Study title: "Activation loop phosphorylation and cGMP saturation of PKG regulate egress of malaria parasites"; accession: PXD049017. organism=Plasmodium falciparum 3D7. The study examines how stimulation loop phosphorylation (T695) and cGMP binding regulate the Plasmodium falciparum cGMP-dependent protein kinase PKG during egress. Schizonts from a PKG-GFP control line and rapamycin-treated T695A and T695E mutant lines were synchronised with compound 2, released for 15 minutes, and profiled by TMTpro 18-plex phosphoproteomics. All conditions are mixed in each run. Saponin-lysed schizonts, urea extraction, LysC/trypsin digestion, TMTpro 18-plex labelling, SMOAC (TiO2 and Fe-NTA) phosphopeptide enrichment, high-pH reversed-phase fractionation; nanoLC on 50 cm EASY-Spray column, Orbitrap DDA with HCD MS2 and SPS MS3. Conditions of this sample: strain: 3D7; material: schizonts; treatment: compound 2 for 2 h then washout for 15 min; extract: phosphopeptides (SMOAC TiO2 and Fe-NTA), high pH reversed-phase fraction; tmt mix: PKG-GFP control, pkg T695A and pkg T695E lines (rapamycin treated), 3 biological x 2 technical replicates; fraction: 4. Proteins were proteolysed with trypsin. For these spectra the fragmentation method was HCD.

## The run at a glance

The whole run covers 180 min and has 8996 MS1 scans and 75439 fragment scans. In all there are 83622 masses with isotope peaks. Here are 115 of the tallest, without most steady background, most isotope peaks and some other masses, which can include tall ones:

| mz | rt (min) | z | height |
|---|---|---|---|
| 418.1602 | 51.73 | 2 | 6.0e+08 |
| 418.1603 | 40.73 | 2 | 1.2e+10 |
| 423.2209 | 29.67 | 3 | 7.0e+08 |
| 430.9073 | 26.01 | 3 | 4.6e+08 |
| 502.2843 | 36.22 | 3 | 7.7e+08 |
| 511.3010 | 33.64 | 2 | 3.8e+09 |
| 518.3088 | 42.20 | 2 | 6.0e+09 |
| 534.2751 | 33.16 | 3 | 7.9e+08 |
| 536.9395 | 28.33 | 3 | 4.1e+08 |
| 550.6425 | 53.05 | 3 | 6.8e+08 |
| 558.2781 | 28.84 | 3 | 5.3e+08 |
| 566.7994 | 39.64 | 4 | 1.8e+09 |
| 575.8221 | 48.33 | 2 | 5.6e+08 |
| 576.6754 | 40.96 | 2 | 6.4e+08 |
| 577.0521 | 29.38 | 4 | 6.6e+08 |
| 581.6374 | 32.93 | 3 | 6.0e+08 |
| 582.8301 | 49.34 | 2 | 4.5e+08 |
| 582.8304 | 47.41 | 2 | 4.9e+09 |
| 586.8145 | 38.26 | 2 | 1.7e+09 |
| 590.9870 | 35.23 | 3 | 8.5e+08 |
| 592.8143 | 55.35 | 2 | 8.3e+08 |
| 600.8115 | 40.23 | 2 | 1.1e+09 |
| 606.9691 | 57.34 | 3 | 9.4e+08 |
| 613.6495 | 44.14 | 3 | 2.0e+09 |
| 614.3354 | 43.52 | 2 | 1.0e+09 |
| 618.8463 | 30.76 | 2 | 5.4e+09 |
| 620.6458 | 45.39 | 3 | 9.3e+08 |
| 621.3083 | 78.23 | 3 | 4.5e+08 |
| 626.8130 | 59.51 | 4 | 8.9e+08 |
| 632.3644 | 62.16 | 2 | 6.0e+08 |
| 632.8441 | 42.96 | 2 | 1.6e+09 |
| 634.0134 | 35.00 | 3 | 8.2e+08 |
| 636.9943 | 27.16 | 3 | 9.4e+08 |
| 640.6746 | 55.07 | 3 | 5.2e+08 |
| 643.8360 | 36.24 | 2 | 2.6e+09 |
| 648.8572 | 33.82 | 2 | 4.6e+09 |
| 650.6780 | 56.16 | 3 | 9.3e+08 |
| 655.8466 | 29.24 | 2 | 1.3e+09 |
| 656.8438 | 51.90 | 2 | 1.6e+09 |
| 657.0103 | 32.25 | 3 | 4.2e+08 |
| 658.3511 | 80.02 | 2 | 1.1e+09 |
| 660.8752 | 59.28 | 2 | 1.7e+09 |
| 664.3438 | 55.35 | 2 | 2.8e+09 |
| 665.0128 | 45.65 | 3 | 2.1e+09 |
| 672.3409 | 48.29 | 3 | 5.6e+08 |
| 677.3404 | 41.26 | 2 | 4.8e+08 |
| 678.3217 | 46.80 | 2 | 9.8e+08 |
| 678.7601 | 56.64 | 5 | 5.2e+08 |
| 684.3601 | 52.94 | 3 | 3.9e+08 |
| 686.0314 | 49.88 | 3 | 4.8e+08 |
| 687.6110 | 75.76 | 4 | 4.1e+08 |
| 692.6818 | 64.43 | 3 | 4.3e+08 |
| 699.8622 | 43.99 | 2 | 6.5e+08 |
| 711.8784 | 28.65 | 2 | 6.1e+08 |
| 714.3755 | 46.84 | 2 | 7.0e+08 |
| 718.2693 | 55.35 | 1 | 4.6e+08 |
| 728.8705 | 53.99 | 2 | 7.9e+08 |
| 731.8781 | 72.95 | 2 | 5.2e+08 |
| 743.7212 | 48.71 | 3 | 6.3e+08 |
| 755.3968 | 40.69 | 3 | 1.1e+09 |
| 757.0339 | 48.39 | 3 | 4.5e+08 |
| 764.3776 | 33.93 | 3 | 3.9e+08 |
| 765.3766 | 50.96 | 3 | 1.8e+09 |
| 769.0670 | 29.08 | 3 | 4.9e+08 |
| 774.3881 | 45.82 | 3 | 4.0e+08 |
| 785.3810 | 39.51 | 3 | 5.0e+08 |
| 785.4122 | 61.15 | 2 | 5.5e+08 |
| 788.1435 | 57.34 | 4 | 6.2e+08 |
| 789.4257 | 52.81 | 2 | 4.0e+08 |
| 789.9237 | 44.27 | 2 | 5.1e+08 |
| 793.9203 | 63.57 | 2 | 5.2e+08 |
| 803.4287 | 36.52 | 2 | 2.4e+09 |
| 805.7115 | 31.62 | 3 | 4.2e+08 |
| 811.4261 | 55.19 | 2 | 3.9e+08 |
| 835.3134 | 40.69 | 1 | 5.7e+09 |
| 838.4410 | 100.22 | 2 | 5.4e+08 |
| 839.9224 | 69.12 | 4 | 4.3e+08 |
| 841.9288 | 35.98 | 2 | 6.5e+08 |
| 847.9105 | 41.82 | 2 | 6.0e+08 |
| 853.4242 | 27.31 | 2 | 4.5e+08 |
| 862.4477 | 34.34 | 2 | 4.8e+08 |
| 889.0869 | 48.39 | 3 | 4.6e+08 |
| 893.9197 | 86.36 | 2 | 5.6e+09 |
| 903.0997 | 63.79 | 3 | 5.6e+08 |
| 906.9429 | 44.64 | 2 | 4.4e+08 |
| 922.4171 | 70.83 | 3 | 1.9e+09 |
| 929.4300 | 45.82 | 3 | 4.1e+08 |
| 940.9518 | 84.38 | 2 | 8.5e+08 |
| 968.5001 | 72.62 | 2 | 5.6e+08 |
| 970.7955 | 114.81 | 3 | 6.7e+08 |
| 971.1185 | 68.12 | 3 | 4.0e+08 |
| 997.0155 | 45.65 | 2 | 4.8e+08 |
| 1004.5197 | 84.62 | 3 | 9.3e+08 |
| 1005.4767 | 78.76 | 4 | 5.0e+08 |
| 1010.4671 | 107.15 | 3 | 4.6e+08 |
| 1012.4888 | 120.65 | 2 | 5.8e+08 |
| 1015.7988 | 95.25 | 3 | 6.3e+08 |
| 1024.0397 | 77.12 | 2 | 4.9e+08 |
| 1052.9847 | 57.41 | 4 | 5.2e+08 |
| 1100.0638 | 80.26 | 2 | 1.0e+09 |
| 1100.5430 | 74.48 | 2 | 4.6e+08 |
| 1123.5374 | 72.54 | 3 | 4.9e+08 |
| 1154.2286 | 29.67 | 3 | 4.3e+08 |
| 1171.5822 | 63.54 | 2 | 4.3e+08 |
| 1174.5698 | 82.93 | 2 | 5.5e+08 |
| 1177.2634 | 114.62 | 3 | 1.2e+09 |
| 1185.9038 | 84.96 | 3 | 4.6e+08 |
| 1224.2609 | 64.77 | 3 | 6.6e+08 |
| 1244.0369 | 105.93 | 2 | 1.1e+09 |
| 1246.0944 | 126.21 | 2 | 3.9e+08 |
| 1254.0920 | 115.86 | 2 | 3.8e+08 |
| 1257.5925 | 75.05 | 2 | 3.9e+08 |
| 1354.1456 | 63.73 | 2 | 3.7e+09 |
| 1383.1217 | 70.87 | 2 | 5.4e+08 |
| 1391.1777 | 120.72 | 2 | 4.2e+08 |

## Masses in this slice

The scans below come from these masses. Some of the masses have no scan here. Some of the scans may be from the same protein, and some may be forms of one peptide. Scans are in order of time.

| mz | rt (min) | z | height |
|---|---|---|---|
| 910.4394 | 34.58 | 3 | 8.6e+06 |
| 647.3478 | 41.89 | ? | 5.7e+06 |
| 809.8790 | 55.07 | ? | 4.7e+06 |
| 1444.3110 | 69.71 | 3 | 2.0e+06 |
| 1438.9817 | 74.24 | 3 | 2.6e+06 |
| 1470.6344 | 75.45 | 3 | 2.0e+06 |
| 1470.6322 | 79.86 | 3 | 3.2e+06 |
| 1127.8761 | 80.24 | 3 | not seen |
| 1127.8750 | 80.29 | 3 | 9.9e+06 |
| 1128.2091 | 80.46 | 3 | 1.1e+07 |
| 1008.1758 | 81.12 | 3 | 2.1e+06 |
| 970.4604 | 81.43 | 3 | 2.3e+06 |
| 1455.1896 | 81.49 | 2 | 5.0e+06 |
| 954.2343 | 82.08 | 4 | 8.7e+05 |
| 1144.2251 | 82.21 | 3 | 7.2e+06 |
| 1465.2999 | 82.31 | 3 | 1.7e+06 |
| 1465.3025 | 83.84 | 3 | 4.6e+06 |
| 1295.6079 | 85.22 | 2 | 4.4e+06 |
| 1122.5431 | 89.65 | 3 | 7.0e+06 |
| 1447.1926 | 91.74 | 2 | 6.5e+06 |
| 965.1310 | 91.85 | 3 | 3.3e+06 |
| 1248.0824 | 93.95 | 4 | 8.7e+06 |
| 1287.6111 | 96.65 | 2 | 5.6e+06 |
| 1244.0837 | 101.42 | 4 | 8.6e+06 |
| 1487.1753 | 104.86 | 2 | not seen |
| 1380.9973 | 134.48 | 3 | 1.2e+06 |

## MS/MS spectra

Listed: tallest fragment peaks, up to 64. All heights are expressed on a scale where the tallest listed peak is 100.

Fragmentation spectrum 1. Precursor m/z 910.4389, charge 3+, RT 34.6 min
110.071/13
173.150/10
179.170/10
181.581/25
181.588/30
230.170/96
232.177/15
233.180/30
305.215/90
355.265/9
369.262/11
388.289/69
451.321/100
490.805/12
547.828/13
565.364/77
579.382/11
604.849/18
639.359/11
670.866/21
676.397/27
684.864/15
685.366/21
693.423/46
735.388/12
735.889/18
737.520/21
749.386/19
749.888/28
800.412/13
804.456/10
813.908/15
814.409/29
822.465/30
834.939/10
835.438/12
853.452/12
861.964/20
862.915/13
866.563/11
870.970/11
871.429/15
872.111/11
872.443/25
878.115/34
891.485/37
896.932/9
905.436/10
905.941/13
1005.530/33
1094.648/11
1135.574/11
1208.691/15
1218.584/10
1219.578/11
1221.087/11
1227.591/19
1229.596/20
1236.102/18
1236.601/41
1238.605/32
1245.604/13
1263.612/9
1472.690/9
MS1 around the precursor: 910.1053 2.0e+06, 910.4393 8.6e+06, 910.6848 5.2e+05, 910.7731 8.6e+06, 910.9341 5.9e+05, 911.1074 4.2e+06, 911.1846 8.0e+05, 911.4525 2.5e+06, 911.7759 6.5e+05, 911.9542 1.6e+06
Top hit: [TMTpro]-K[TMTpro]ENNNC[Carbamidomethyl]EENS[Phospho]EQNK[TMTpro]
Match confidence: near certain, 99%
Matched peaks:
451.32 y1
565.36 y2
693.42 y3
822.47 y4
737.52 b1
369.26 b1 2+
866.56 b2
490.81 b3 2+
1094.65 b4
547.83 b4 2+
1208.69 b5
604.85 b5 2+
684.86 b6 2+
749.39 b7 2+
813.91 b8 2+
676.40 y3-NH3
804.46 y4-H2O
891.49 y5-H3PO4
1005.53 y6-H3PO4
1263.61 y8-H3PO4
905.44 b10-H3PO4 2+
305.22 whole tag
685.37 b6 2+ isotope
749.89 b7 2+ isotope
814.41 b8 2+ isotope
905.94 b10-H3PO4 2+ isotope

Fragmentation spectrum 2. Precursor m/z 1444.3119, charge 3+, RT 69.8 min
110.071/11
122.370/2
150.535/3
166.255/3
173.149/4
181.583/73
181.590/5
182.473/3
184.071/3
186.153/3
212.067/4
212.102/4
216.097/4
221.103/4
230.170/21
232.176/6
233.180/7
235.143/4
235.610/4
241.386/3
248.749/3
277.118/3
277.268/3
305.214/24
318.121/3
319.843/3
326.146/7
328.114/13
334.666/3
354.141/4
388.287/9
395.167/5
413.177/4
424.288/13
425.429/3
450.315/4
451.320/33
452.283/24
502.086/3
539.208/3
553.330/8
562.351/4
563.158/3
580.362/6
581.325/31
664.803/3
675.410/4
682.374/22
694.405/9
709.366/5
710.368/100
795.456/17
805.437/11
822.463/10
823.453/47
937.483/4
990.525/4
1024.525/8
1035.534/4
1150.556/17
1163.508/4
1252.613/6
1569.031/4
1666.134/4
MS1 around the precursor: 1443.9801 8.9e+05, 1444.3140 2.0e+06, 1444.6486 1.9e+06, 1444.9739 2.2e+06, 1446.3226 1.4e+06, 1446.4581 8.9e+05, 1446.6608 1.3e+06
Top hit: [TMTpro]-FEEIPDDPNNSLDNTENSEHM[Oxidation]NTNNNSDQNEK[TMTpro] with an M+1 precursor
Match confidence: toss-up, 60%
Close rivals: [TMTpro]-FEEIPDDPNNSLDNTENSEHM[Oxidation]NTN[Deamidated]NNSDQNEK[TMTpro] - long shot, 10%
Matched peaks under the best match:
451.32 y1
580.36 y2
694.41 y3
822.46 y4
937.48 y5
1024.53 y6
1252.61 y8
452.28 b1
581.33 b2
710.37 b3
823.45 b4
1035.53 b6
1150.56 b7
562.35 y2-H2O
805.44 b4-H2O
424.29 a1
553.33 a2
682.37 a3
795.46 a4
212.10 internal PN
216.10 internal NT
326.15 internal PNN
328.11 internal PDD
354.14 internal SEH
413.18 internal PNNS
539.21 internal PDDPN
110.07 imm(H)
305.21 whole tag

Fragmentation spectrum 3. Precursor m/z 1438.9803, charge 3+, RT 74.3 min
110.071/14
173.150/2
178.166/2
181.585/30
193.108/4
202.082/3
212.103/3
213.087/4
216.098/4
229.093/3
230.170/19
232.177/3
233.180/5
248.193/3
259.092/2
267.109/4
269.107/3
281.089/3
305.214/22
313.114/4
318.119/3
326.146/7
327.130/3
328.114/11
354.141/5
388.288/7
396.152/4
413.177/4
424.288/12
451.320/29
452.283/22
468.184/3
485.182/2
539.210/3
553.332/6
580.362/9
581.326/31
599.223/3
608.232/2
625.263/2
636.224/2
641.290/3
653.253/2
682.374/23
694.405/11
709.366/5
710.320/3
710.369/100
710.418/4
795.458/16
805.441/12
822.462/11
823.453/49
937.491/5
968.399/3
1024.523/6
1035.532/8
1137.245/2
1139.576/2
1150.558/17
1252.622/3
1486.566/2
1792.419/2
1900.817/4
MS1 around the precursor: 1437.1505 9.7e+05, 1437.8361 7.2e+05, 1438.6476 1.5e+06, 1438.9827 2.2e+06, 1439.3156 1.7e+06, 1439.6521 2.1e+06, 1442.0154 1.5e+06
Top hit: [TMTpro]-FEEIPDDPNNSLDNTENSEHMNTNNNSDQNEK[TMTpro] with an M+1 precursor
Match confidence: likely, 65%
Matched peaks:
451.32 y1
580.36 y2
694.41 y3
822.46 y4
937.49 y5
1024.52 y6
452.28 b1
581.33 b2
710.37 b3
823.45 b4
1035.53 b6
1150.56 b7
805.44 b4-H2O
424.29 a1
553.33 a2
682.37 a3
795.46 a4
202.08 internal NS
212.10 internal PN
213.09 internal PD
216.10 internal NT
229.09 internal NN
259.09 internal EE
267.11 internal EH
269.11 internal HM
326.15 internal PNN
327.13 internal DPN
328.11 internal PDD
354.14 internal SEH
413.18 internal PNNS
468.18 internal NSEH
485.18 internal SEHM
539.21 internal PDDPN
641.29 internal PNNSLD
653.25 internal PDDPNN
110.07 imm(H)
305.21 whole tag

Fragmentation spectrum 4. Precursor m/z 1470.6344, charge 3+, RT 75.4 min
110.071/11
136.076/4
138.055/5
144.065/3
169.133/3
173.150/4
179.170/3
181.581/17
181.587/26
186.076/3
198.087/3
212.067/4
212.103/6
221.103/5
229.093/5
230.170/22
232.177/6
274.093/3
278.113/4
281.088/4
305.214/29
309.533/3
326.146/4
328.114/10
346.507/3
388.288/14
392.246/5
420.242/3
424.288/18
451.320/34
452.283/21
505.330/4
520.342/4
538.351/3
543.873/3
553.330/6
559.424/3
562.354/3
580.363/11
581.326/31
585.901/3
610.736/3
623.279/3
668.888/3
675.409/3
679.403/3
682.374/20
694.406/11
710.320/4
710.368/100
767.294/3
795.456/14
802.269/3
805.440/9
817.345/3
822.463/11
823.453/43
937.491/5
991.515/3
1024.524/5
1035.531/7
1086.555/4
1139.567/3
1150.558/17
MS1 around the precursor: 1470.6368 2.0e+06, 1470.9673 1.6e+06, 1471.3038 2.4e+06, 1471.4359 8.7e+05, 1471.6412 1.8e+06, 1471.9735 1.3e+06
Top hit: [TMTpro]-FEEIPDDPNNS[Phospho]LDNTENSEHM[Oxidation]NTNNNSDQNEK[TMTpro]
Match confidence: long shot, 25%
Close rivals: [TMTpro]-FEEIPDDPNNSLDNTENS[Phospho]EHM[Oxidation]NTNNNSDQNEK[TMTpro] - long shot, 25%; [TMTpro]-FEEIPDDPNNSLDNTENSEHM[Oxidation]NT[Phospho]NNNSDQNEK[TMTpro] - long shot, 20%; [TMTpro]-FEEIPDDPNNSLDNT[Phospho]ENSEHM[Oxidation]NTNNNSDQNEK[TMTpro] - long shot, 10%
Matched peaks under the best match:
451.32 y1
580.36 y2
694.41 y3
822.46 y4
937.49 y5
1024.52 y6
452.28 b1
581.33 b2
710.37 b3
823.45 b4
1035.53 b6
1150.56 b7
562.35 y2-H2O
805.44 b4-H2O
424.29 a1
553.33 a2
682.37 a3
795.46 a4
212.10 internal PN
229.09 internal NN
281.09 internal S[Phospho]L
326.15 internal PNN
328.11 internal PDD
110.07 imm(H)
305.21 whole tag

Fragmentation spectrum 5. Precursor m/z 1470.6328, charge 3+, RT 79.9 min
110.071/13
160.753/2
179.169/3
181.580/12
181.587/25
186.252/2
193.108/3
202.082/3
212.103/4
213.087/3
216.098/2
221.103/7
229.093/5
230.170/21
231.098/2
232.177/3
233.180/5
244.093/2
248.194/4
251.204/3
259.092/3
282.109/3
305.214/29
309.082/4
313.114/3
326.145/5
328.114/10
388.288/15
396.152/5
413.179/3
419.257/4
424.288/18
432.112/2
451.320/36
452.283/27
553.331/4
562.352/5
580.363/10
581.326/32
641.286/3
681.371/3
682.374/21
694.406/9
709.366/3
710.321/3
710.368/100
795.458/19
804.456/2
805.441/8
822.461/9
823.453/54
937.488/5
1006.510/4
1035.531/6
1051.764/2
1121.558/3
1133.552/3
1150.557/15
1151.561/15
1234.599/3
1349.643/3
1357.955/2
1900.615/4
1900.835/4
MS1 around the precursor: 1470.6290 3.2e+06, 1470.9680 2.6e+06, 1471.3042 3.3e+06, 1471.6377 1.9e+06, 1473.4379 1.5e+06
Top hit: [TMTpro]-FEEIPDDPNNSLDNTENSEHM[Oxidation]NTNNNS[Phospho]DQNEK[TMTpro]
Match confidence: likely, 65%
Close rivals: [TMTpro]-FEEIPDDPNNS[Phospho]LDNTENSEHM[Oxidation]NTNNNSDQNEK[TMTpro] - long shot, 5%; [TMTpro]-FEEIPDDPNNSLDNTENS[Phospho]EHM[Oxidation]NTNNNSDQNEK[TMTpro] - long shot, 5%; [TMTpro]-FEEIPDDPNNSLDNTENSEHM[Oxidation]NT[Phospho]NNNSDQNEK[TMTpro] - long shot, 5%
Matched peaks under the best match:
451.32 y1
580.36 y2
694.41 y3
822.46 y4
937.49 y5
452.28 b1
581.33 b2
710.37 b3
823.45 b4
1035.53 b6
1150.56 b7
562.35 y2-H2O
804.46 y4-H2O
1006.51 y6-H3PO4
1234.60 y8-H3PO4
805.44 b4-H2O
424.29 a1
553.33 a2
682.37 a3
795.46 a4
202.08 internal NS
212.10 internal PN
213.09 internal PD
216.10 internal NT
229.09 internal NN
231.10 internal TE
244.09 internal EN
259.09 internal EE
326.15 internal PNN
328.11 internal PDD
413.18 internal PNNS
641.29 internal PNNSLD
110.07 imm(H)
305.21 whole tag
1151.56 b7 isotope

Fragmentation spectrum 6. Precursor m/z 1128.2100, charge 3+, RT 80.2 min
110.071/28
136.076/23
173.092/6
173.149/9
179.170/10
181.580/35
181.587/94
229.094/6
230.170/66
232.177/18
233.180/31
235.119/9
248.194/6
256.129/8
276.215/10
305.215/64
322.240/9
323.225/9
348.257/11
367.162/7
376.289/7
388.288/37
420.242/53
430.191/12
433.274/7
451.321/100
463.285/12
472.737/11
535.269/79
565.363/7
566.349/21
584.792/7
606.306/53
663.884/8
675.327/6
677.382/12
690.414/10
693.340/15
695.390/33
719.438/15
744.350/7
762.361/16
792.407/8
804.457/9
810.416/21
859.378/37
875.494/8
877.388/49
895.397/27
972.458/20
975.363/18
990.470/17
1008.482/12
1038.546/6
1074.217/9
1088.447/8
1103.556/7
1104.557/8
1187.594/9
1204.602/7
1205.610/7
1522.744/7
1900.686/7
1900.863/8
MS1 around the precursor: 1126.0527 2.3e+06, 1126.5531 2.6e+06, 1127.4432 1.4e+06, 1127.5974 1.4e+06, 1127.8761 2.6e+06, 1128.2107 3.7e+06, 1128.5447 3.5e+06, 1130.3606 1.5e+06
Top hit: [TMTpro]-DDASS[Phospho]DILTATTSTNDM[Oxidation]K[TMTpro]DEDK[TMTpro] with an M+1 precursor
Match confidence: very likely, 95%
Matched peaks:
451.32 y1
566.35 y2
695.39 y3
810.42 y4
420.24 b1
535.27 b2
606.31 b3
693.34 b4
975.36 b6
1088.45 b7
677.38 y3-H2O
792.41 y4-H2O
675.33 b4-H2O
762.36 b5-H3PO4
877.39 b6-H3PO4
990.47 b7-H3PO4
1103.56 b8-H3PO4
1204.60 b9-H3PO4
173.09 internal TA
305.22 whole tag
1104.56 b8-H3PO4 isotope
1205.61 b9-H3PO4 isotope

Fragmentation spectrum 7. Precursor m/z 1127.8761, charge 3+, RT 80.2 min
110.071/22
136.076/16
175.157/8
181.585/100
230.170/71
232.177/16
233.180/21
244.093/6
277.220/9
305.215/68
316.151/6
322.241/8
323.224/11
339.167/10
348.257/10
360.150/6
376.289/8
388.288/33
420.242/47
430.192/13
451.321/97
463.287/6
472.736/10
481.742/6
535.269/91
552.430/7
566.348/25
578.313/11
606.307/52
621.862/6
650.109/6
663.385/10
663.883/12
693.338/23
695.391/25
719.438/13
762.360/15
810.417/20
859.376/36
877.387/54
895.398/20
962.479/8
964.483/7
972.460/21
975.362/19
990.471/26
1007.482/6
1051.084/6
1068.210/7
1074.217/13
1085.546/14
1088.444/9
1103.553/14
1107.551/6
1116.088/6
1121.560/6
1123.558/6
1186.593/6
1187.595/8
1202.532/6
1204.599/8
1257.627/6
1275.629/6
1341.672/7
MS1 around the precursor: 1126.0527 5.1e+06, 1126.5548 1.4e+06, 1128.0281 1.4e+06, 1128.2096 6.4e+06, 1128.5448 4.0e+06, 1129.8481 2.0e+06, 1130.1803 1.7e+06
Top hit: [TMTpro]-DDASS[Phospho]DILTATTSTNDM[Oxidation]K[TMTpro]DEDK[TMTpro]
Match confidence: near certain, 98%
Matched peaks:
451.32 y1
566.35 y2
695.39 y3
810.42 y4
621.86 y5 2+
420.24 b1
535.27 b2
606.31 b3
693.34 b4
975.36 b6
1088.44 b7
762.36 b5-H3PO4
877.39 b6-H3PO4
990.47 b7-H3PO4
1103.55 b8-H3PO4
1204.60 b9-H3PO4
578.31 a3
305.22 whole tag

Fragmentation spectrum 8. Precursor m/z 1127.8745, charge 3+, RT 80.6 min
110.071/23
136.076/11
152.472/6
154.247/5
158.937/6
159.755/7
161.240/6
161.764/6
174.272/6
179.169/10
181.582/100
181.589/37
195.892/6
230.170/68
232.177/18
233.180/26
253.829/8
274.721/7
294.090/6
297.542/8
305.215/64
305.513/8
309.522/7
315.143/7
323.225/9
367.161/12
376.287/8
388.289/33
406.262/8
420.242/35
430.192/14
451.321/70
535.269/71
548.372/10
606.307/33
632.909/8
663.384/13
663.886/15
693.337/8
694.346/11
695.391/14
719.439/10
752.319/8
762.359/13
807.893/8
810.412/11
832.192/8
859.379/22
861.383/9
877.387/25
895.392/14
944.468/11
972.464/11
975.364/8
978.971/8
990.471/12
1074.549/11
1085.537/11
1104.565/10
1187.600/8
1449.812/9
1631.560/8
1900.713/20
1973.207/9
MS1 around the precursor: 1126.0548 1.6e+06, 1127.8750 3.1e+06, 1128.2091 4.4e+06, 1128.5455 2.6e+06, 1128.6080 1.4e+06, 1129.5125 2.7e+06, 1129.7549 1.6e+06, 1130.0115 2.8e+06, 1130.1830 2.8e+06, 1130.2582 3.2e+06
The same precursor as scan 7 and at about the same time. The peaks in common include scan 7's b1, b2, b3, b4, b6, y1, y3 and y4.
Top hit: [TMTpro]-DDASS[Phospho]DILTATTSTNDM[Oxidation]K[TMTpro]DEDK[TMTpro]
Match confidence: likely, 80%
Matched peaks:
451.32 y1
695.39 y3
810.41 y4
420.24 b1
535.27 b2
606.31 b3
693.34 b4
975.36 b6
762.36 b5-H3PO4
877.39 b6-H3PO4
990.47 b7-H3PO4
305.22 whole tag

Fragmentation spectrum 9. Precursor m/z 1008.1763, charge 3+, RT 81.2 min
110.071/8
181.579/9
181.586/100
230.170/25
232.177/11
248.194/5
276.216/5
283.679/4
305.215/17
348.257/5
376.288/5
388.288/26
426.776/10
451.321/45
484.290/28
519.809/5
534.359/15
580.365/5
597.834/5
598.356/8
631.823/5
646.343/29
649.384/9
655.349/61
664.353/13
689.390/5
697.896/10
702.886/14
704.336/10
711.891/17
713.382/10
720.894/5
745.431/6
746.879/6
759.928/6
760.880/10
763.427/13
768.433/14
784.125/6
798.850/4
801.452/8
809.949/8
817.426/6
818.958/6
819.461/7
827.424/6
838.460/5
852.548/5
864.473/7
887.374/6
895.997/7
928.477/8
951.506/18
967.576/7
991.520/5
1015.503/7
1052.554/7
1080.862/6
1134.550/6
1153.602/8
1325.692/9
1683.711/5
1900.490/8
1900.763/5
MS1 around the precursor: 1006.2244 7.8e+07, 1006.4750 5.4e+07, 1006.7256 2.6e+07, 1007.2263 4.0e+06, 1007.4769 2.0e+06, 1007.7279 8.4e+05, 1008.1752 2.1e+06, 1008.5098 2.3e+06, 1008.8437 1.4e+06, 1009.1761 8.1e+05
Top hit: [TMTpro]-K[TMTpro]DDASS[Phospho]DILTATTSTNDM[Oxidation]K[TMTpro]
Match confidence: likely, 65%
Close rivals: [TMTpro]-K[TMTpro]DDAS[Phospho]SDILTATTSTNDM[Oxidation]K[TMTpro] - long shot, 30%
Matched peaks under the best match:
451.32 y1
598.36 y2
713.38 y3
827.42 y4
928.48 y5
1015.50 y6
852.55 b2
426.78 b2 2+
967.58 b3
484.29 b3 2+
519.81 b4 2+
704.34 b7 2+
760.88 b8 2+
817.43 b9 2+
534.36 y2-CH4SO
649.38 y3-CH4SO
763.43 y4-CH4SO
864.47 y5-CH4SO
951.51 y6-CH4SO
1052.55 y7-CH4SO
1153.60 y8-CH4SO
1325.69 y10-CH4SO
597.83 b6-H3PO4 2+
655.35 b7-H3PO4 2+
711.89 b8-H3PO4 2+
768.43 b9-H3PO4 2+
818.96 b10-H3PO4 2+
305.22 whole tag
819.46 b10-H3PO4 2+ isotope

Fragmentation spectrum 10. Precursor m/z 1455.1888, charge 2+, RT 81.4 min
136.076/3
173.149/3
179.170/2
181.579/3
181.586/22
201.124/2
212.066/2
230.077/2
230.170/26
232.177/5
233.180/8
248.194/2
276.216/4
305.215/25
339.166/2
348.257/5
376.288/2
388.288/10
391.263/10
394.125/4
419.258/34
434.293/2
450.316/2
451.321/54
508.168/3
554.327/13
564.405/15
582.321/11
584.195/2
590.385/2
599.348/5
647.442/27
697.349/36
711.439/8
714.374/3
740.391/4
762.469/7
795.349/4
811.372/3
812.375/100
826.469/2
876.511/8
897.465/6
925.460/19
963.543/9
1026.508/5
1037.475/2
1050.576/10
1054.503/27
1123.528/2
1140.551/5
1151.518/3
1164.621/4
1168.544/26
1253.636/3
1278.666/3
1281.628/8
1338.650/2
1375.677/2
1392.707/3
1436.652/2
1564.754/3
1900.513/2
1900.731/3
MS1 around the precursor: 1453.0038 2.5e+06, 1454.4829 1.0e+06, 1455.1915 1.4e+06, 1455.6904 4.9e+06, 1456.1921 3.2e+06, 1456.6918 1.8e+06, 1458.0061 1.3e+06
Top hit: [TMTpro]-NYDDIENLGDNNNSSNDM[Oxidation]LK[TMTpro]
Match confidence: near certain, 99%
Matched peaks:
451.32 y1
564.41 y2
711.44 y3
826.47 y4
419.26 b1
582.32 b2
697.35 b3
812.38 b4
925.46 b5
1054.50 b6
1168.54 b7
1281.63 b8
1338.65 b9
434.29 y1-NH3
647.44 y3-CH4SO
762.47 y4-CH4SO
876.51 y5-CH4SO
963.54 y6-CH4SO
1050.58 y7-CH4SO
1164.62 y8-CH4SO
1278.67 y9-CH4SO
1392.71 y10-CH4SO
1564.75 y12-CH4SO
795.35 b4-NH3
1037.48 b6-NH3
1151.52 b7-NH3
1436.65 b10-NH3
391.26 a1
554.33 a2
897.47 a5
1026.51 a6
1140.55 a7
1253.64 a8
230.08 internal DN
394.13 internal YDD
136.08 imm(Y)
305.22 whole tag

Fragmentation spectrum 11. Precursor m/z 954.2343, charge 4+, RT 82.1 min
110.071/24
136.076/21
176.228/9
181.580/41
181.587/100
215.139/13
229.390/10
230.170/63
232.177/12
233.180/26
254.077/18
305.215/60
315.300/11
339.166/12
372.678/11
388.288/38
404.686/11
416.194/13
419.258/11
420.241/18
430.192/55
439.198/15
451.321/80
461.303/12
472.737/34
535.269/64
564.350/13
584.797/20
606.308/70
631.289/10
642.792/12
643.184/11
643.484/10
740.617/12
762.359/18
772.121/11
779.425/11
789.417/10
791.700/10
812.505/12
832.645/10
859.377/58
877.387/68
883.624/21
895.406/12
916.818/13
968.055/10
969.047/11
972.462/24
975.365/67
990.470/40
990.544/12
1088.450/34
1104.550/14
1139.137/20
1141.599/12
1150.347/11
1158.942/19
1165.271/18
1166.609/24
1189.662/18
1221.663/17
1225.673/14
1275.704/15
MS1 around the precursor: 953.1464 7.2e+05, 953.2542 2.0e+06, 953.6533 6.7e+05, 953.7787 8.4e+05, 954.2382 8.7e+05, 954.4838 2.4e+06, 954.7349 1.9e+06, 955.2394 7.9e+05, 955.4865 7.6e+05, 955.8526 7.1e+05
Compared with scan 7, this peptide measures about 432.30 Da heavier. Shared peaks include scan 7's b1, b2, b3, b6, b7 and y1.
Top hit: [TMTpro]-DDAS[Phospho]SDILTATTSTNDM[Oxidation]K[TMTpro]DEDK[TMTpro]K[TMTpro]
Match confidence: toss-up, 55%
Close rivals: [TMTpro]-DDASS[Phospho]DILTATTSTNDM[Oxidation]K[TMTpro]DEDK[TMTpro]K[TMTpro] - long shot, 30%
Matched peaks under the best match:
451.32 y1
883.62 y2
564.35 y4 2+
969.05 y8 2+
420.24 b1
535.27 b2
606.31 b3
975.37 b6
1088.45 b7
762.36 b5-H3PO4
877.39 b6-H3PO4
990.47 b7-H3PO4
305.22 whole tag

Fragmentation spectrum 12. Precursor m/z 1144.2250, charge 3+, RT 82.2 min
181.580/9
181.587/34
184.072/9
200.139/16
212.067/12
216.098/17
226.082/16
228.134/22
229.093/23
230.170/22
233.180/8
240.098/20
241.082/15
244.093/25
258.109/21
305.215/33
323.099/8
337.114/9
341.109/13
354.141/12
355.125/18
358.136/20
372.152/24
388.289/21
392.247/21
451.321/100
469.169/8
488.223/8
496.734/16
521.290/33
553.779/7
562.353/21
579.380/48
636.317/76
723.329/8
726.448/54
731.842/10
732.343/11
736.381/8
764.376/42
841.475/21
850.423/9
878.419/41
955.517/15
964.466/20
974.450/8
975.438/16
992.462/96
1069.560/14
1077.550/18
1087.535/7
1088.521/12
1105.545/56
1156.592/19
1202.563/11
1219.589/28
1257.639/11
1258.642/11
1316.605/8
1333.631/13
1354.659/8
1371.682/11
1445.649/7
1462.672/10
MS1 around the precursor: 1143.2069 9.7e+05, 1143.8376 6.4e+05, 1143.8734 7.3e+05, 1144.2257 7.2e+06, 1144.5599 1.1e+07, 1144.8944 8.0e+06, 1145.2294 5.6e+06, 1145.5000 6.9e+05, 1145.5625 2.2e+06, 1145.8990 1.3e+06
Top hit: [TMTpro]-SEDQNNINNEQENILNTSNNDFQK[TMTpro]
Match confidence: near certain, 99%
Matched peaks:
451.32 y1
579.38 y2
726.45 y3
841.48 y4
955.52 y5
1069.56 y6
1156.59 y7
1257.64 y8
1371.68 y9
392.25 b1
521.29 b2
636.32 b3
764.38 b4
878.42 b5
992.46 b6
1105.55 b7
1219.59 b8
1333.63 b9
1462.67 b10
562.35 y2-NH3
1354.66 y9-NH3
974.45 b6-H2O
975.44 b6-NH3
1087.54 b7-H2O
1088.52 b7-NH3
1202.56 b8-NH3
1316.61 b9-NH3
1445.65 b10-NH3
736.38 a4
850.42 a5
964.47 a6
1077.55 a7
200.14 internal NI-CO
216.10 internal NT
228.13 internal NI
229.09 internal NN
240.10 internal EQ-H2O
244.09 internal DQ
258.11 internal EQ
354.14 internal NEQ-H2O
358.14 internal DQN
372.15 internal NEQ
305.22 whole tag
1258.64 y8 isotope

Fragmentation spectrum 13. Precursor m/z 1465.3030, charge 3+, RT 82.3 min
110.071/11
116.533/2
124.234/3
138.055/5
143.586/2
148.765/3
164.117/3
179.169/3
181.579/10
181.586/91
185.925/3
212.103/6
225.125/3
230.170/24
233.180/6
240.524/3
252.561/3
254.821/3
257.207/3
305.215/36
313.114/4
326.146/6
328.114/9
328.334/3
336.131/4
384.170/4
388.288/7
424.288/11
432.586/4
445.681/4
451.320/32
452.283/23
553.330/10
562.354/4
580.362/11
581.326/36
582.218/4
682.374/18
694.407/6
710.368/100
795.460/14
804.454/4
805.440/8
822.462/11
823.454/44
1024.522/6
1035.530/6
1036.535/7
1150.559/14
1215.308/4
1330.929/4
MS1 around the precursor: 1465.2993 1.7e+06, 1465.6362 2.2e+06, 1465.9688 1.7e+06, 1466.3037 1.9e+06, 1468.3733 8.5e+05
Top hit: [TMTpro]-FEEIPDDPNNS[Phospho]LDNTENSEHMNTNNNSDQNEK[TMTpro]
Match confidence: long shot, 30%
Close rivals: [TMTpro]-FEEIPDDPNNSLDNTENS[Phospho]EHMNTNNNSDQNEK[TMTpro] - long shot, 25%; [TMTpro]-FEEIPDDPNNSLDNTENSEHMNT[Phospho]NNNSDQNEK[TMTpro] - long shot, 20%; [TMTpro]-FEEIPDDPNNSLDNT[Phospho]ENSEHMNTNNNSDQNEK[TMTpro] - long shot, 10%
Matched peaks under the best match:
451.32 y1
580.36 y2
694.41 y3
822.46 y4
1024.52 y6
452.28 b1
581.33 b2
710.37 b3
823.45 b4
1035.53 b6
1150.56 b7
562.35 y2-H2O
804.45 y4-H2O
805.44 b4-H2O
424.29 a1
553.33 a2
682.37 a3
795.46 a4
212.10 internal PN
326.15 internal PNN
328.11 internal PDD
110.07 imm(H)
305.22 whole tag
1036.54 b6 isotope

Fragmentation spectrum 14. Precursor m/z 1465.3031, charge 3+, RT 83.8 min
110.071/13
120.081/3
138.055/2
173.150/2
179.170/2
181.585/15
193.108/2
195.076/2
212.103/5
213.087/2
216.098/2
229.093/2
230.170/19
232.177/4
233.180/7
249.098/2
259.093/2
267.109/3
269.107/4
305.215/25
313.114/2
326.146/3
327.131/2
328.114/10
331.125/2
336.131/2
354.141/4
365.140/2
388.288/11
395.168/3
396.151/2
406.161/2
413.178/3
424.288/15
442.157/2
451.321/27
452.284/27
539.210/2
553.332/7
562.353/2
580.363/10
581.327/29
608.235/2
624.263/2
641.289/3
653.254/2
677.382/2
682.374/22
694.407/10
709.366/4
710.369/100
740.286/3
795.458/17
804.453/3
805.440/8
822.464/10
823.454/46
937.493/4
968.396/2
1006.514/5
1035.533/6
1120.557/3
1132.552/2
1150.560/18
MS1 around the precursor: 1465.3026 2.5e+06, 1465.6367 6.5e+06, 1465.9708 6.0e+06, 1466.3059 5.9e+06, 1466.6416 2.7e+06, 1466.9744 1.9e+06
Top hit: [TMTpro]-FEEIPDDPNNSLDNTENSEHMNTNNNS[Phospho]DQNEK[TMTpro]
Match confidence: very likely, 85%
Matched peaks:
451.32 y1
580.36 y2
694.41 y3
822.46 y4
937.49 y5
452.28 b1
581.33 b2
710.37 b3
823.45 b4
1035.53 b6
1150.56 b7
562.35 y2-H2O
677.38 y3-NH3
804.45 y4-H2O
1006.51 y6-H3PO4
1120.56 y7-H3PO4
805.44 b4-H2O
1132.55 b7-H2O
424.29 a1
553.33 a2
682.37 a3
795.46 a4
212.10 internal PN
213.09 internal PD
216.10 internal NT
229.09 internal NN
249.10 internal EH-H2O
259.09 internal EE
267.11 internal EH
269.11 internal HM
313.11 internal DNT-H2O
326.15 internal PNN
327.13 internal DPN
328.11 internal PDD
331.13 internal DNT
336.13 internal SEH-H2O
354.14 internal SEH
413.18 internal PNNS
442.16 internal DDPN
539.21 internal PDDPN
641.29 internal PNNSLD
653.25 internal PDDPNN
110.07 imm(H)
120.08 imm(F)
305.22 whole tag

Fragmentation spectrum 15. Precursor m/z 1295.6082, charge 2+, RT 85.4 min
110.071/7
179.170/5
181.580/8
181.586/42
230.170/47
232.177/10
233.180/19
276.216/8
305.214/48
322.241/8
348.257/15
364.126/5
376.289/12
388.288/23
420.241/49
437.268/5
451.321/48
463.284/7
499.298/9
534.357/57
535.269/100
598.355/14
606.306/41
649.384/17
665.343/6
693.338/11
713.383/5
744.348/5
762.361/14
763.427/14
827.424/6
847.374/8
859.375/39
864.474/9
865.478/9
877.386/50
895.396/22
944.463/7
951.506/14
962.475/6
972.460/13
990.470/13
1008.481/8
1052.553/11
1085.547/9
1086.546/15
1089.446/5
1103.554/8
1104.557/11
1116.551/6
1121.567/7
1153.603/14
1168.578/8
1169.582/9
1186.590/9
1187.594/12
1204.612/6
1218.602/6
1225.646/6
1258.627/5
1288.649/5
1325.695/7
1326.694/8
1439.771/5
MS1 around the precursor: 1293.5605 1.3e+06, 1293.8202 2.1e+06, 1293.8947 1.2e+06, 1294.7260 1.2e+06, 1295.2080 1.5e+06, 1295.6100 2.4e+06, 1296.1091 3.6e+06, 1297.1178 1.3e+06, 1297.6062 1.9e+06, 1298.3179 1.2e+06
Compared with scan 7, the neutral mass is about 791.40 Da lighter. The peaks in common include scan 7's b1, b2, b3, b4 and y1.
Top hit: [TMTpro]-DDASSDILT[Phospho]ATTSTNDM[Oxidation]K[TMTpro]
Match confidence: very likely, 90%
Close rivals: [TMTpro]-DDASSDILTAT[Phospho]TSTNDM[Oxidation]K[TMTpro] - long shot, 5%
Matched peaks under the best match:
451.32 y1
598.36 y2
713.38 y3
827.42 y4
1116.55 y7
1288.65 y9
420.24 b1
535.27 b2
606.31 b3
693.34 b4
895.40 b6
1008.48 b7
1121.57 b8
534.36 y2-CH4SO
649.38 y3-CH4SO
763.43 y4-CH4SO
864.47 y5-CH4SO
951.51 y6-CH4SO
1052.55 y7-CH4SO
1153.60 y8-CH4SO
762.36 b5-H2O
877.39 b6-H2O
990.47 b7-H2O
1103.55 b8-H2O
1204.61 b9-H3PO4
665.34 a4
305.21 whole tag
865.48 y5-CH4SO isotope
1104.56 b8-H2O isotope

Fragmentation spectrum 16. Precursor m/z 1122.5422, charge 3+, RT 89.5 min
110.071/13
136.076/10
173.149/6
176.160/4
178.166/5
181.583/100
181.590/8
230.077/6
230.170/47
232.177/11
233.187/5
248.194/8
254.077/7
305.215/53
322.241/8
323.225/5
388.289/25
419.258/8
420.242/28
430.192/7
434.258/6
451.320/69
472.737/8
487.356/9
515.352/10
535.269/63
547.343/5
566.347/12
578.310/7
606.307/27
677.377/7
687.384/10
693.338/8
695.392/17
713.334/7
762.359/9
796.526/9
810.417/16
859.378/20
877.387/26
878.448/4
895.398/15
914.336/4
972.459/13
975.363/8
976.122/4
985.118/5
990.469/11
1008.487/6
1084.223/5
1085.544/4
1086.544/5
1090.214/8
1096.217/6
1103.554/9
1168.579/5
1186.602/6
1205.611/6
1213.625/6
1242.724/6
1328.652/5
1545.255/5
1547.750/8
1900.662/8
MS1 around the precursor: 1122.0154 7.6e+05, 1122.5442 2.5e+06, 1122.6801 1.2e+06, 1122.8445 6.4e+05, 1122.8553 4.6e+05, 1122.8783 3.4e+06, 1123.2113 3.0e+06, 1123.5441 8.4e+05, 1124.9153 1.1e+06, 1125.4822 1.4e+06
Top hit: [TMTpro]-DDASS[Phospho]DILTATTSTNDMK[TMTpro]DEDK[TMTpro]
Match confidence: toss-up, 45%
Close rivals: [TMTpro]-DDASSDILT[Phospho]ATTSTNDMK[TMTpro]DEDK[TMTpro] - long shot, 20%; [TMTpro]-DDASSDILTATTS[Phospho]TNDMK[TMTpro]DEDK[TMTpro] - long shot, 10%; [TMTpro]-DDASSDILTAT[Phospho]TSTNDMK[TMTpro]DEDK[TMTpro] - long shot, 5%
Matched peaks under the best match:
451.32 y1
566.35 y2
695.39 y3
810.42 y4
1242.72 y5
687.38 y6 2+
420.24 b1
535.27 b2
606.31 b3
693.34 b4
975.36 b6
677.38 y3-H2O
762.36 b5-H3PO4
877.39 b6-H3PO4
990.47 b7-H3PO4
1103.55 b8-H3PO4
578.31 a3
305.22 whole tag

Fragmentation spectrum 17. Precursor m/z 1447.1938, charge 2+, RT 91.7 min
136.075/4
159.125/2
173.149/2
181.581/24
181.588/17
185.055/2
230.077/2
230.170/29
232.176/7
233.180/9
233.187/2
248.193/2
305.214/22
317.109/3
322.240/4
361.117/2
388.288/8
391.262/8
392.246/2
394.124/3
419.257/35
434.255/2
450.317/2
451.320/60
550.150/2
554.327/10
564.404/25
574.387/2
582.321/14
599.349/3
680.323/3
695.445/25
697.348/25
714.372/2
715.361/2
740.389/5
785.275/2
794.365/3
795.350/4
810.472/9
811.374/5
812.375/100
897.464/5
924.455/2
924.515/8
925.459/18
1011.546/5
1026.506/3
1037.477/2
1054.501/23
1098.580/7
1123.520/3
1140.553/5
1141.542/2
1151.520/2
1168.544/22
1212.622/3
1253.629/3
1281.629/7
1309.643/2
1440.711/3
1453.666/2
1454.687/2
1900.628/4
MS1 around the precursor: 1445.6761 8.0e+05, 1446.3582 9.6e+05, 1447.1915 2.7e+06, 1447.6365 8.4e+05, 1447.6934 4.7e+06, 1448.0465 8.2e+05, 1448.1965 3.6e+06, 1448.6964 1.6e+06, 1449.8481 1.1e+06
Compared with scan 10, this peptide measures about 15.99 Da lighter. Recurring here: that scan's b3, b4, b5, b6, b7, b8, y1 and y2. Moved by the same mass: scan 10's y3 to 695.45, y4 to 810.47.
Top hit: [TMTpro]-NYDDIENLGDNNNSSNDMLK[TMTpro]
Match confidence: near certain, 99%
Matched peaks:
451.32 y1
564.40 y2
695.45 y3
810.47 y4
924.52 y5
1011.55 y6
1098.58 y7
1212.62 y8
1440.71 y10
419.26 b1
582.32 b2
697.35 b3
812.38 b4
925.46 b5
1054.50 b6
1168.54 b7
1281.63 b8
1453.67 b10
1309.64 y9-NH3
680.32 b3-NH3
794.37 b4-H2O
795.35 b4-NH3
1037.48 b6-NH3
1151.52 b7-NH3
391.26 a1
554.33 a2
897.46 a5
1026.51 a6
1140.55 a7
1253.63 a8
230.08 internal DN
317.11 internal SND
361.12 internal NDM
394.12 internal YDD
136.08 imm(Y)
305.21 whole tag

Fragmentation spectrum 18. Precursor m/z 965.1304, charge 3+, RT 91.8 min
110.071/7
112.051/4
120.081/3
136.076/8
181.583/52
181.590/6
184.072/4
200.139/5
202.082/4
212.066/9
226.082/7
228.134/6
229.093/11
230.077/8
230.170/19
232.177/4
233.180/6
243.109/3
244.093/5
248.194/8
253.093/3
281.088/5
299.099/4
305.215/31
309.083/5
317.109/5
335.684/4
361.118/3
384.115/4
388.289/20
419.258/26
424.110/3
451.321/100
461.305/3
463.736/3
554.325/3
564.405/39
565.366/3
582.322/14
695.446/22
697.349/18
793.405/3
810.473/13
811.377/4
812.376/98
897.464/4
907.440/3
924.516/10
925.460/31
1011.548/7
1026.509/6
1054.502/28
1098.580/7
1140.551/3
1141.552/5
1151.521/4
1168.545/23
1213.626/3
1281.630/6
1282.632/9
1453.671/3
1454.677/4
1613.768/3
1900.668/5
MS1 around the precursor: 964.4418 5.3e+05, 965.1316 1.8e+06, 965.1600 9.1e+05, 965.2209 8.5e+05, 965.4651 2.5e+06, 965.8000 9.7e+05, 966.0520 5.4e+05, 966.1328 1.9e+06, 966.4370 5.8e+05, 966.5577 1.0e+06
Same neutral mass as scan 17, at another charge and at about the same time. Recurring here: that scan's b10, y1, y2, y3, y4, y5, y6 and y7.
Top hit: [TMTpro]-NYDDIENLGDNNNSSNDMLK[TMTpro]
Match confidence: near certain, 99%
Matched peaks:
451.32 y1
564.41 y2
695.45 y3
810.47 y4
924.52 y5
1011.55 y6
1098.58 y7
419.26 b1
582.32 b2
697.35 b3
812.38 b4
925.46 b5
1054.50 b6
1168.55 b7
1281.63 b8
1453.67 b10
1151.52 b7-NH3
554.33 a2
897.46 a5
1026.51 a6
1140.55 a7
184.07 internal NS-H2O
200.14 internal NL-CO
202.08 internal NS
226.08 internal EN-H2O
228.13 internal NL
229.09 internal NN
230.08 internal DN
244.09 internal EN
299.10 internal SND-H2O
317.11 internal SND
361.12 internal NDM
136.08 imm(Y)
305.22 whole tag
1282.63 b8 isotope
1454.68 b10 isotope

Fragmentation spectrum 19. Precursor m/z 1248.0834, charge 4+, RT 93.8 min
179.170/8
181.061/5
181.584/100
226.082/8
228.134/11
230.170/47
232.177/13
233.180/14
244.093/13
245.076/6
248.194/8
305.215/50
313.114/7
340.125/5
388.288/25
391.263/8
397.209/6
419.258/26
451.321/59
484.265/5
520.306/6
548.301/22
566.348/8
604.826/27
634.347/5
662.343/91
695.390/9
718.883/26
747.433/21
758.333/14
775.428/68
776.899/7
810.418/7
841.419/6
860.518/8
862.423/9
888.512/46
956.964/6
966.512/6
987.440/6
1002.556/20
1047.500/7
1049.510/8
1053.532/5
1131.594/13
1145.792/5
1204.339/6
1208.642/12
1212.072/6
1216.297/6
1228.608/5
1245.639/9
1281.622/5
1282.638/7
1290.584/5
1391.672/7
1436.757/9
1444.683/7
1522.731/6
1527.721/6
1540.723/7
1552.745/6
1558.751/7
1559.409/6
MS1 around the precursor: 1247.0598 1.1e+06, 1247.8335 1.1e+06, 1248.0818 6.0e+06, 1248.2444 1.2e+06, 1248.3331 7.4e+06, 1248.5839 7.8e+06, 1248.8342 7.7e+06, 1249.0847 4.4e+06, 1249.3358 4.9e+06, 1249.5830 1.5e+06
Top hit: [TMTpro]-NENLLNENNMDNINM[Oxidation]QEK[TMTpro]S[Phospho]ETEEDLDLERDEDK[TMTpro]
Match confidence: long shot, 35%
Close rivals: [TMTpro]-NENLLNENNM[Oxidation]DNINMQEK[TMTpro]S[Phospho]ETEEDLDLERDEDK[TMTpro] - long shot, 35%; [TMTpro]-NENLLNENNM[Oxidation]DNINMQEK[TMTpro]SET[Phospho]EEDLDLERDEDK[TMTpro] - long shot, 15%
Matched peaks under the best match:
451.32 y1
566.35 y2
695.39 y3
810.42 y4
966.51 y5
1208.64 y7
604.83 y7 2+
1436.76 y9
718.88 y9 2+
419.26 b1
548.30 b2
662.34 b3
775.43 b4
888.51 b5
1002.56 b6
1131.59 b7
1245.64 b8
1228.61 b8-NH3
391.26 a1
520.31 a2
634.35 a3
747.43 a4
860.52 a5
226.08 internal EN-H2O
228.13 internal NL
244.09 internal EN
245.08 internal ED
305.22 whole tag

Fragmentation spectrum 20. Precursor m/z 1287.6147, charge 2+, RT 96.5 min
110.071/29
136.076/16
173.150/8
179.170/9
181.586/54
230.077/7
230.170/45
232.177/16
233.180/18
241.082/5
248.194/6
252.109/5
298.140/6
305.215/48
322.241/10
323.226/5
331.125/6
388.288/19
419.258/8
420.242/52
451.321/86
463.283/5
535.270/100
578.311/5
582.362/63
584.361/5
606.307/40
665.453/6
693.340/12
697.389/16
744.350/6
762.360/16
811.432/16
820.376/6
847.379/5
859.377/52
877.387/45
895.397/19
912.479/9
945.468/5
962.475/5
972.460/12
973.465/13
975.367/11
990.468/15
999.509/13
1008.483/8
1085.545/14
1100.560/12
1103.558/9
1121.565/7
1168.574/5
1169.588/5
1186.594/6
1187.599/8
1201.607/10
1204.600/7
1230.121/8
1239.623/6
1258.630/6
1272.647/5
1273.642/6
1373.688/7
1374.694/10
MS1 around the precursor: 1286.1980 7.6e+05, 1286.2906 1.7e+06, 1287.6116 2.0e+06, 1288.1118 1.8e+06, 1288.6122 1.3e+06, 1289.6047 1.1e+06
Relative to scan 15, the neutral mass is about 15.99 Da lighter. Shared peaks include scan 15's b1, b2, b3, b4 and y1. Shifted by that mass: that scan's y2 to 582.36, y3 to 697.39, y4 to 811.43, y7 to 1100.56, y9 to 1272.65.
Top hit: [TMTpro]-DDASS[Phospho]DILTATTSTNDMK[TMTpro]
Match confidence: likely, 75%
Close rivals: [TMTpro]-DDASSDILT[Phospho]ATTSTNDMK[TMTpro] - long shot, 20%
Matched peaks under the best match:
451.32 y1
582.36 y2
697.39 y3
811.43 y4
912.48 y5
999.51 y6
1100.56 y7
1201.61 y8
1272.65 y9
1373.69 y10
420.24 b1
535.27 b2
606.31 b3
693.34 b4
975.37 b6
762.36 b5-H3PO4
877.39 b6-H3PO4
990.47 b7-H3PO4
1103.56 b8-H3PO4
1204.60 b9-H3PO4
578.31 a3
230.08 internal ND
331.13 internal TND
305.22 whole tag
1273.64 y9 isotope
1374.69 y10 isotope

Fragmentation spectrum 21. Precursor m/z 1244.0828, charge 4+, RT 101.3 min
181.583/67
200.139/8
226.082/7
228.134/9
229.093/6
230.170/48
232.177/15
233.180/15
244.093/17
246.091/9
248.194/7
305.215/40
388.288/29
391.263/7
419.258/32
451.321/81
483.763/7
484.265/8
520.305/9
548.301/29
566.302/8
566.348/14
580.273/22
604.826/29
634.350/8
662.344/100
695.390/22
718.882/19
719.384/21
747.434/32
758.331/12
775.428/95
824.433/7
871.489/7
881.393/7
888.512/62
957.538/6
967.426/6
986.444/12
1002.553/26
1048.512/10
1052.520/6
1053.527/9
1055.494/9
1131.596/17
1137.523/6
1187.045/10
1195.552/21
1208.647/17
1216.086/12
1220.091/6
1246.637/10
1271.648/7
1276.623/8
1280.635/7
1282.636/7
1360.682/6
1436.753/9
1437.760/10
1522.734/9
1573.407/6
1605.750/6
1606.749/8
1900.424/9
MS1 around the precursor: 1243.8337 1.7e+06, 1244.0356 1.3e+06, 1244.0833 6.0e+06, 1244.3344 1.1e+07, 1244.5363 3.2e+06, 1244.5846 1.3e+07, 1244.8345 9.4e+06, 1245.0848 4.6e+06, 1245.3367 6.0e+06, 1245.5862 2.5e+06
Top hit: [TMTpro]-NENLLNENNMDNINMQEK[TMTpro]S[Phospho]ETEEDLDLERDEDK[TMTpro]
Match confidence: toss-up, 60%
Close rivals: [TMTpro]-NENLLNENNMDNINMQEK[TMTpro]SET[Phospho]EEDLDLERDEDK[TMTpro] - long shot, 30%
Matched peaks under the best match:
451.32 y1
566.35 y2
695.39 y3
483.76 y5 2+
1208.65 y7
604.83 y7 2+
1436.75 y9
718.88 y9 2+
419.26 b1
548.30 b2
662.34 b3
775.43 b4
888.51 b5
1002.55 b6
1131.60 b7
1605.75 b11
871.49 b5-NH3
391.26 a1
520.31 a2
634.35 a3
747.43 a4
200.14 internal NL-CO
226.08 internal EN-H2O
228.13 internal NL
229.09 internal NN
244.09 internal EN
246.09 internal NM
305.22 whole tag
484.27 y5 2+ isotope
719.38 y9 2+ isotope
1437.76 y9 isotope
1606.75 b11 isotope

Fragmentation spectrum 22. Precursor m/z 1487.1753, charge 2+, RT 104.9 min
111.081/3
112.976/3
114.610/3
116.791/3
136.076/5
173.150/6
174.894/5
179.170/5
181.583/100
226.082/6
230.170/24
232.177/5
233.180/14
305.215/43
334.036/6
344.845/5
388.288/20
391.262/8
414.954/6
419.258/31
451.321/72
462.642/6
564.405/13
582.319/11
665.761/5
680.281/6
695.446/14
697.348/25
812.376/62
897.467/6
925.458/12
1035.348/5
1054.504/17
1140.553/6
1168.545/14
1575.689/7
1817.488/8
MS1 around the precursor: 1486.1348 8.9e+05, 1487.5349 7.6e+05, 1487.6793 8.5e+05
Relative to scan 17, the neutral mass is about 79.96 Da heavier. The peaks in common include that scan's b3, b4, b5, b6, b7, y1, y2 and y3.
Top hit: [TMTpro]-NYDDIENLGDNNNSS[Phospho]NDMLK[TMTpro]
Match confidence: toss-up, 55%
Close rivals: [TMTpro]-NYDDIENLGDNNNS[Phospho]SNDMLK[TMTpro] - toss-up, 45%
Matched peaks under the best match:
451.32 y1
564.41 y2
695.45 y3
419.26 b1
582.32 b2
697.35 b3
812.38 b4
925.46 b5
1054.50 b6
1168.55 b7
391.26 a1
897.47 a5
1140.55 a7
136.08 imm(Y)
305.22 whole tag

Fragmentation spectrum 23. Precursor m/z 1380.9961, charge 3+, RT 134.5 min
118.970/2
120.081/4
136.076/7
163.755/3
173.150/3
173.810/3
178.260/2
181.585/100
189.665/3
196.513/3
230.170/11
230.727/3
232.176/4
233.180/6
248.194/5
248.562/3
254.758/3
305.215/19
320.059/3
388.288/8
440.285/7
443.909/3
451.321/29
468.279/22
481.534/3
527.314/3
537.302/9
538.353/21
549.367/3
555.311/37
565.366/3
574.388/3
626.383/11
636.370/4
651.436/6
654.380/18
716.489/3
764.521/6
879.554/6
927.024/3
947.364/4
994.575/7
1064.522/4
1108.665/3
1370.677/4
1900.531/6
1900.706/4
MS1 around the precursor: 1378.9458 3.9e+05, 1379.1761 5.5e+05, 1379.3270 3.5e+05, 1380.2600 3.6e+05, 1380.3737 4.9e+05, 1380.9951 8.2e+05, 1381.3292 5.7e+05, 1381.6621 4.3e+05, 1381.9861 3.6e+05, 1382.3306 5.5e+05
Top hit: [TMTpro]-YSVPT[Phospho]QEDEEESDTRENYIYSILN[Deamidated]DIISK[TMTpro] with an M+1 precursor
Match confidence: very likely, 85%
Matched peaks:
451.32 y1
538.35 y2
651.44 y3
764.52 y4
879.55 y5
994.58 y6
468.28 b1
555.31 b2
654.38 b3
537.30 b2-H2O
636.37 b3-H2O
527.31 a2
626.38 a3
136.08 imm(Y)
305.22 whole tag

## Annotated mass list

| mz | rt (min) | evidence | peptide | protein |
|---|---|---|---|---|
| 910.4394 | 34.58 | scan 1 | [TMTpro]-K[TMTpro]ENNNC[Carbamidomethyl]EENS[Phospho]EQNK[TMTpro] | protein-serine/threonine phosphatase (Q8IHY0) |
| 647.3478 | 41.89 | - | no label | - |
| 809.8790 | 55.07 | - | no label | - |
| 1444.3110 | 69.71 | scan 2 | [TMTpro]-FEEIPDDPNNSLDNTENSEHM[Oxidation]NTNNNSDQNEK[TMTpro] with an M+1 precursor (uncertain) | protein-serine/threonine phosphatase (Q8IHY0), if the peptide is right |
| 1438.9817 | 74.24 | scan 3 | [TMTpro]-FEEIPDDPNNSLDNTENSEHMNTNNNSDQNEK[TMTpro] with an M+1 precursor (uncertain) | protein-serine/threonine phosphatase (Q8IHY0), if the peptide is right |
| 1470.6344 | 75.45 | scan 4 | [TMTpro]-FEEIPDDPNNS[Phospho]LDNTENSEHM[Oxidation]NTNNNSDQNEK[TMTpro] (site uncertain) | protein-serine/threonine phosphatase (Q8IHY0) |
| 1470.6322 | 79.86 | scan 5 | [TMTpro]-FEEIPDDPNNSLDNTENSEHM[Oxidation]NTNNNS[Phospho]DQNEK[TMTpro] (site uncertain) | protein-serine/threonine phosphatase (Q8IHY0) |
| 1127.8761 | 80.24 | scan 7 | [TMTpro]-DDASS[Phospho]DILTATTSTNDM[Oxidation]K[TMTpro]DEDK[TMTpro] | protein-serine/threonine phosphatase (Q8IHY0) |
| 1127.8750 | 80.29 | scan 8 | [TMTpro]-DDASS[Phospho]DILTATTSTNDM[Oxidation]K[TMTpro]DEDK[TMTpro] (uncertain) | protein-serine/threonine phosphatase (Q8IHY0), if the peptide is right |
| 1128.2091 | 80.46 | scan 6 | [TMTpro]-DDASS[Phospho]DILTATTSTNDM[Oxidation]K[TMTpro]DEDK[TMTpro] with an M+1 precursor | protein-serine/threonine phosphatase (Q8IHY0) |
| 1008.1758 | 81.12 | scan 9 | [TMTpro]-K[TMTpro]DDASS[Phospho]DILTATTSTNDM[Oxidation]K[TMTpro] (site uncertain) | protein-serine/threonine phosphatase (Q8IHY0) |
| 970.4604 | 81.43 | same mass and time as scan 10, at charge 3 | [TMTpro]-NYDDIENLGDNNNSSNDM[Oxidation]LK[TMTpro] | protein-serine/threonine phosphatase (Q8IHY0) |
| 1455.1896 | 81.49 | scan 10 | [TMTpro]-NYDDIENLGDNNNSSNDM[Oxidation]LK[TMTpro] | protein-serine/threonine phosphatase (Q8IHY0) |
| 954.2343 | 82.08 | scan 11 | [TMTpro]-DDAS[Phospho]SDILTATTSTNDM[Oxidation]K[TMTpro]DEDK[TMTpro]K[TMTpro] (site uncertain) | protein-serine/threonine phosphatase (Q8IHY0) |
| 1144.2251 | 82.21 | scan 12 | [TMTpro]-SEDQNNINNEQENILNTSNNDFQK[TMTpro] | protein-serine/threonine phosphatase (Q8IHY0) |
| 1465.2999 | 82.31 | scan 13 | [TMTpro]-FEEIPDDPNNS[Phospho]LDNTENSEHMNTNNNSDQNEK[TMTpro] (site uncertain) | protein-serine/threonine phosphatase (Q8IHY0) |
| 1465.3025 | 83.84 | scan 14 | [TMTpro]-FEEIPDDPNNSLDNTENSEHMNTNNNS[Phospho]DQNEK[TMTpro] | protein-serine/threonine phosphatase (Q8IHY0) |
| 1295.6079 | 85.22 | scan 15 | [TMTpro]-DDASSDILT[Phospho]ATTSTNDM[Oxidation]K[TMTpro] (site uncertain) | protein-serine/threonine phosphatase (Q8IHY0) |
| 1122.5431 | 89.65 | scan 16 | [TMTpro]-DDASS[Phospho]DILTATTSTNDMK[TMTpro]DEDK[TMTpro] (site uncertain) | protein-serine/threonine phosphatase (Q8IHY0) |
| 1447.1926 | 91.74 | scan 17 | [TMTpro]-NYDDIENLGDNNNSSNDMLK[TMTpro] | protein-serine/threonine phosphatase (Q8IHY0) |
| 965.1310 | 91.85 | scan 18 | [TMTpro]-NYDDIENLGDNNNSSNDMLK[TMTpro] | protein-serine/threonine phosphatase (Q8IHY0) |
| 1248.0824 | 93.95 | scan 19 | [TMTpro]-NENLLNENNMDNINM[Oxidation]QEK[TMTpro]S[Phospho]ETEEDLDLERDEDK[TMTpro] (site uncertain) | protein-serine/threonine phosphatase (Q8IHY0) |
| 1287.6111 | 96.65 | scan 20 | [TMTpro]-DDASS[Phospho]DILTATTSTNDMK[TMTpro] (site uncertain) | protein-serine/threonine phosphatase (Q8IHY0) |
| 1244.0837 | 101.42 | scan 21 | [TMTpro]-NENLLNENNMDNINMQEK[TMTpro]S[Phospho]ETEEDLDLERDEDK[TMTpro] (site uncertain) | protein-serine/threonine phosphatase (Q8IHY0) |
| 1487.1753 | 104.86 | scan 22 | [TMTpro]-NYDDIENLGDNNNSS[Phospho]NDMLK[TMTpro] (site uncertain) | protein-serine/threonine phosphatase (Q8IHY0) |
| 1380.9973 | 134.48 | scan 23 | [TMTpro]-YSVPT[Phospho]QEDEEESDTRENYIYSILN[Deamidated]DIISK[TMTpro] with an M+1 precursor | protein-serine/threonine phosphatase (Q8IHY0) |

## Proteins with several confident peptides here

- Scans 1, 4, 5, 6, 7, 9, 10, 11, 12, 13, 14, 15, 16, 17, 18, 19, 20, 21, 22 and 23: 10 peptides of protein-serine/threonine phosphatase (PF3D7_1138500, Q8IHY0). These scans cover residues 138-166, 270-313, 326-339, 763-794 and 797-853 of its 924 residues. Scans 2, 3 and 8 may belong here too.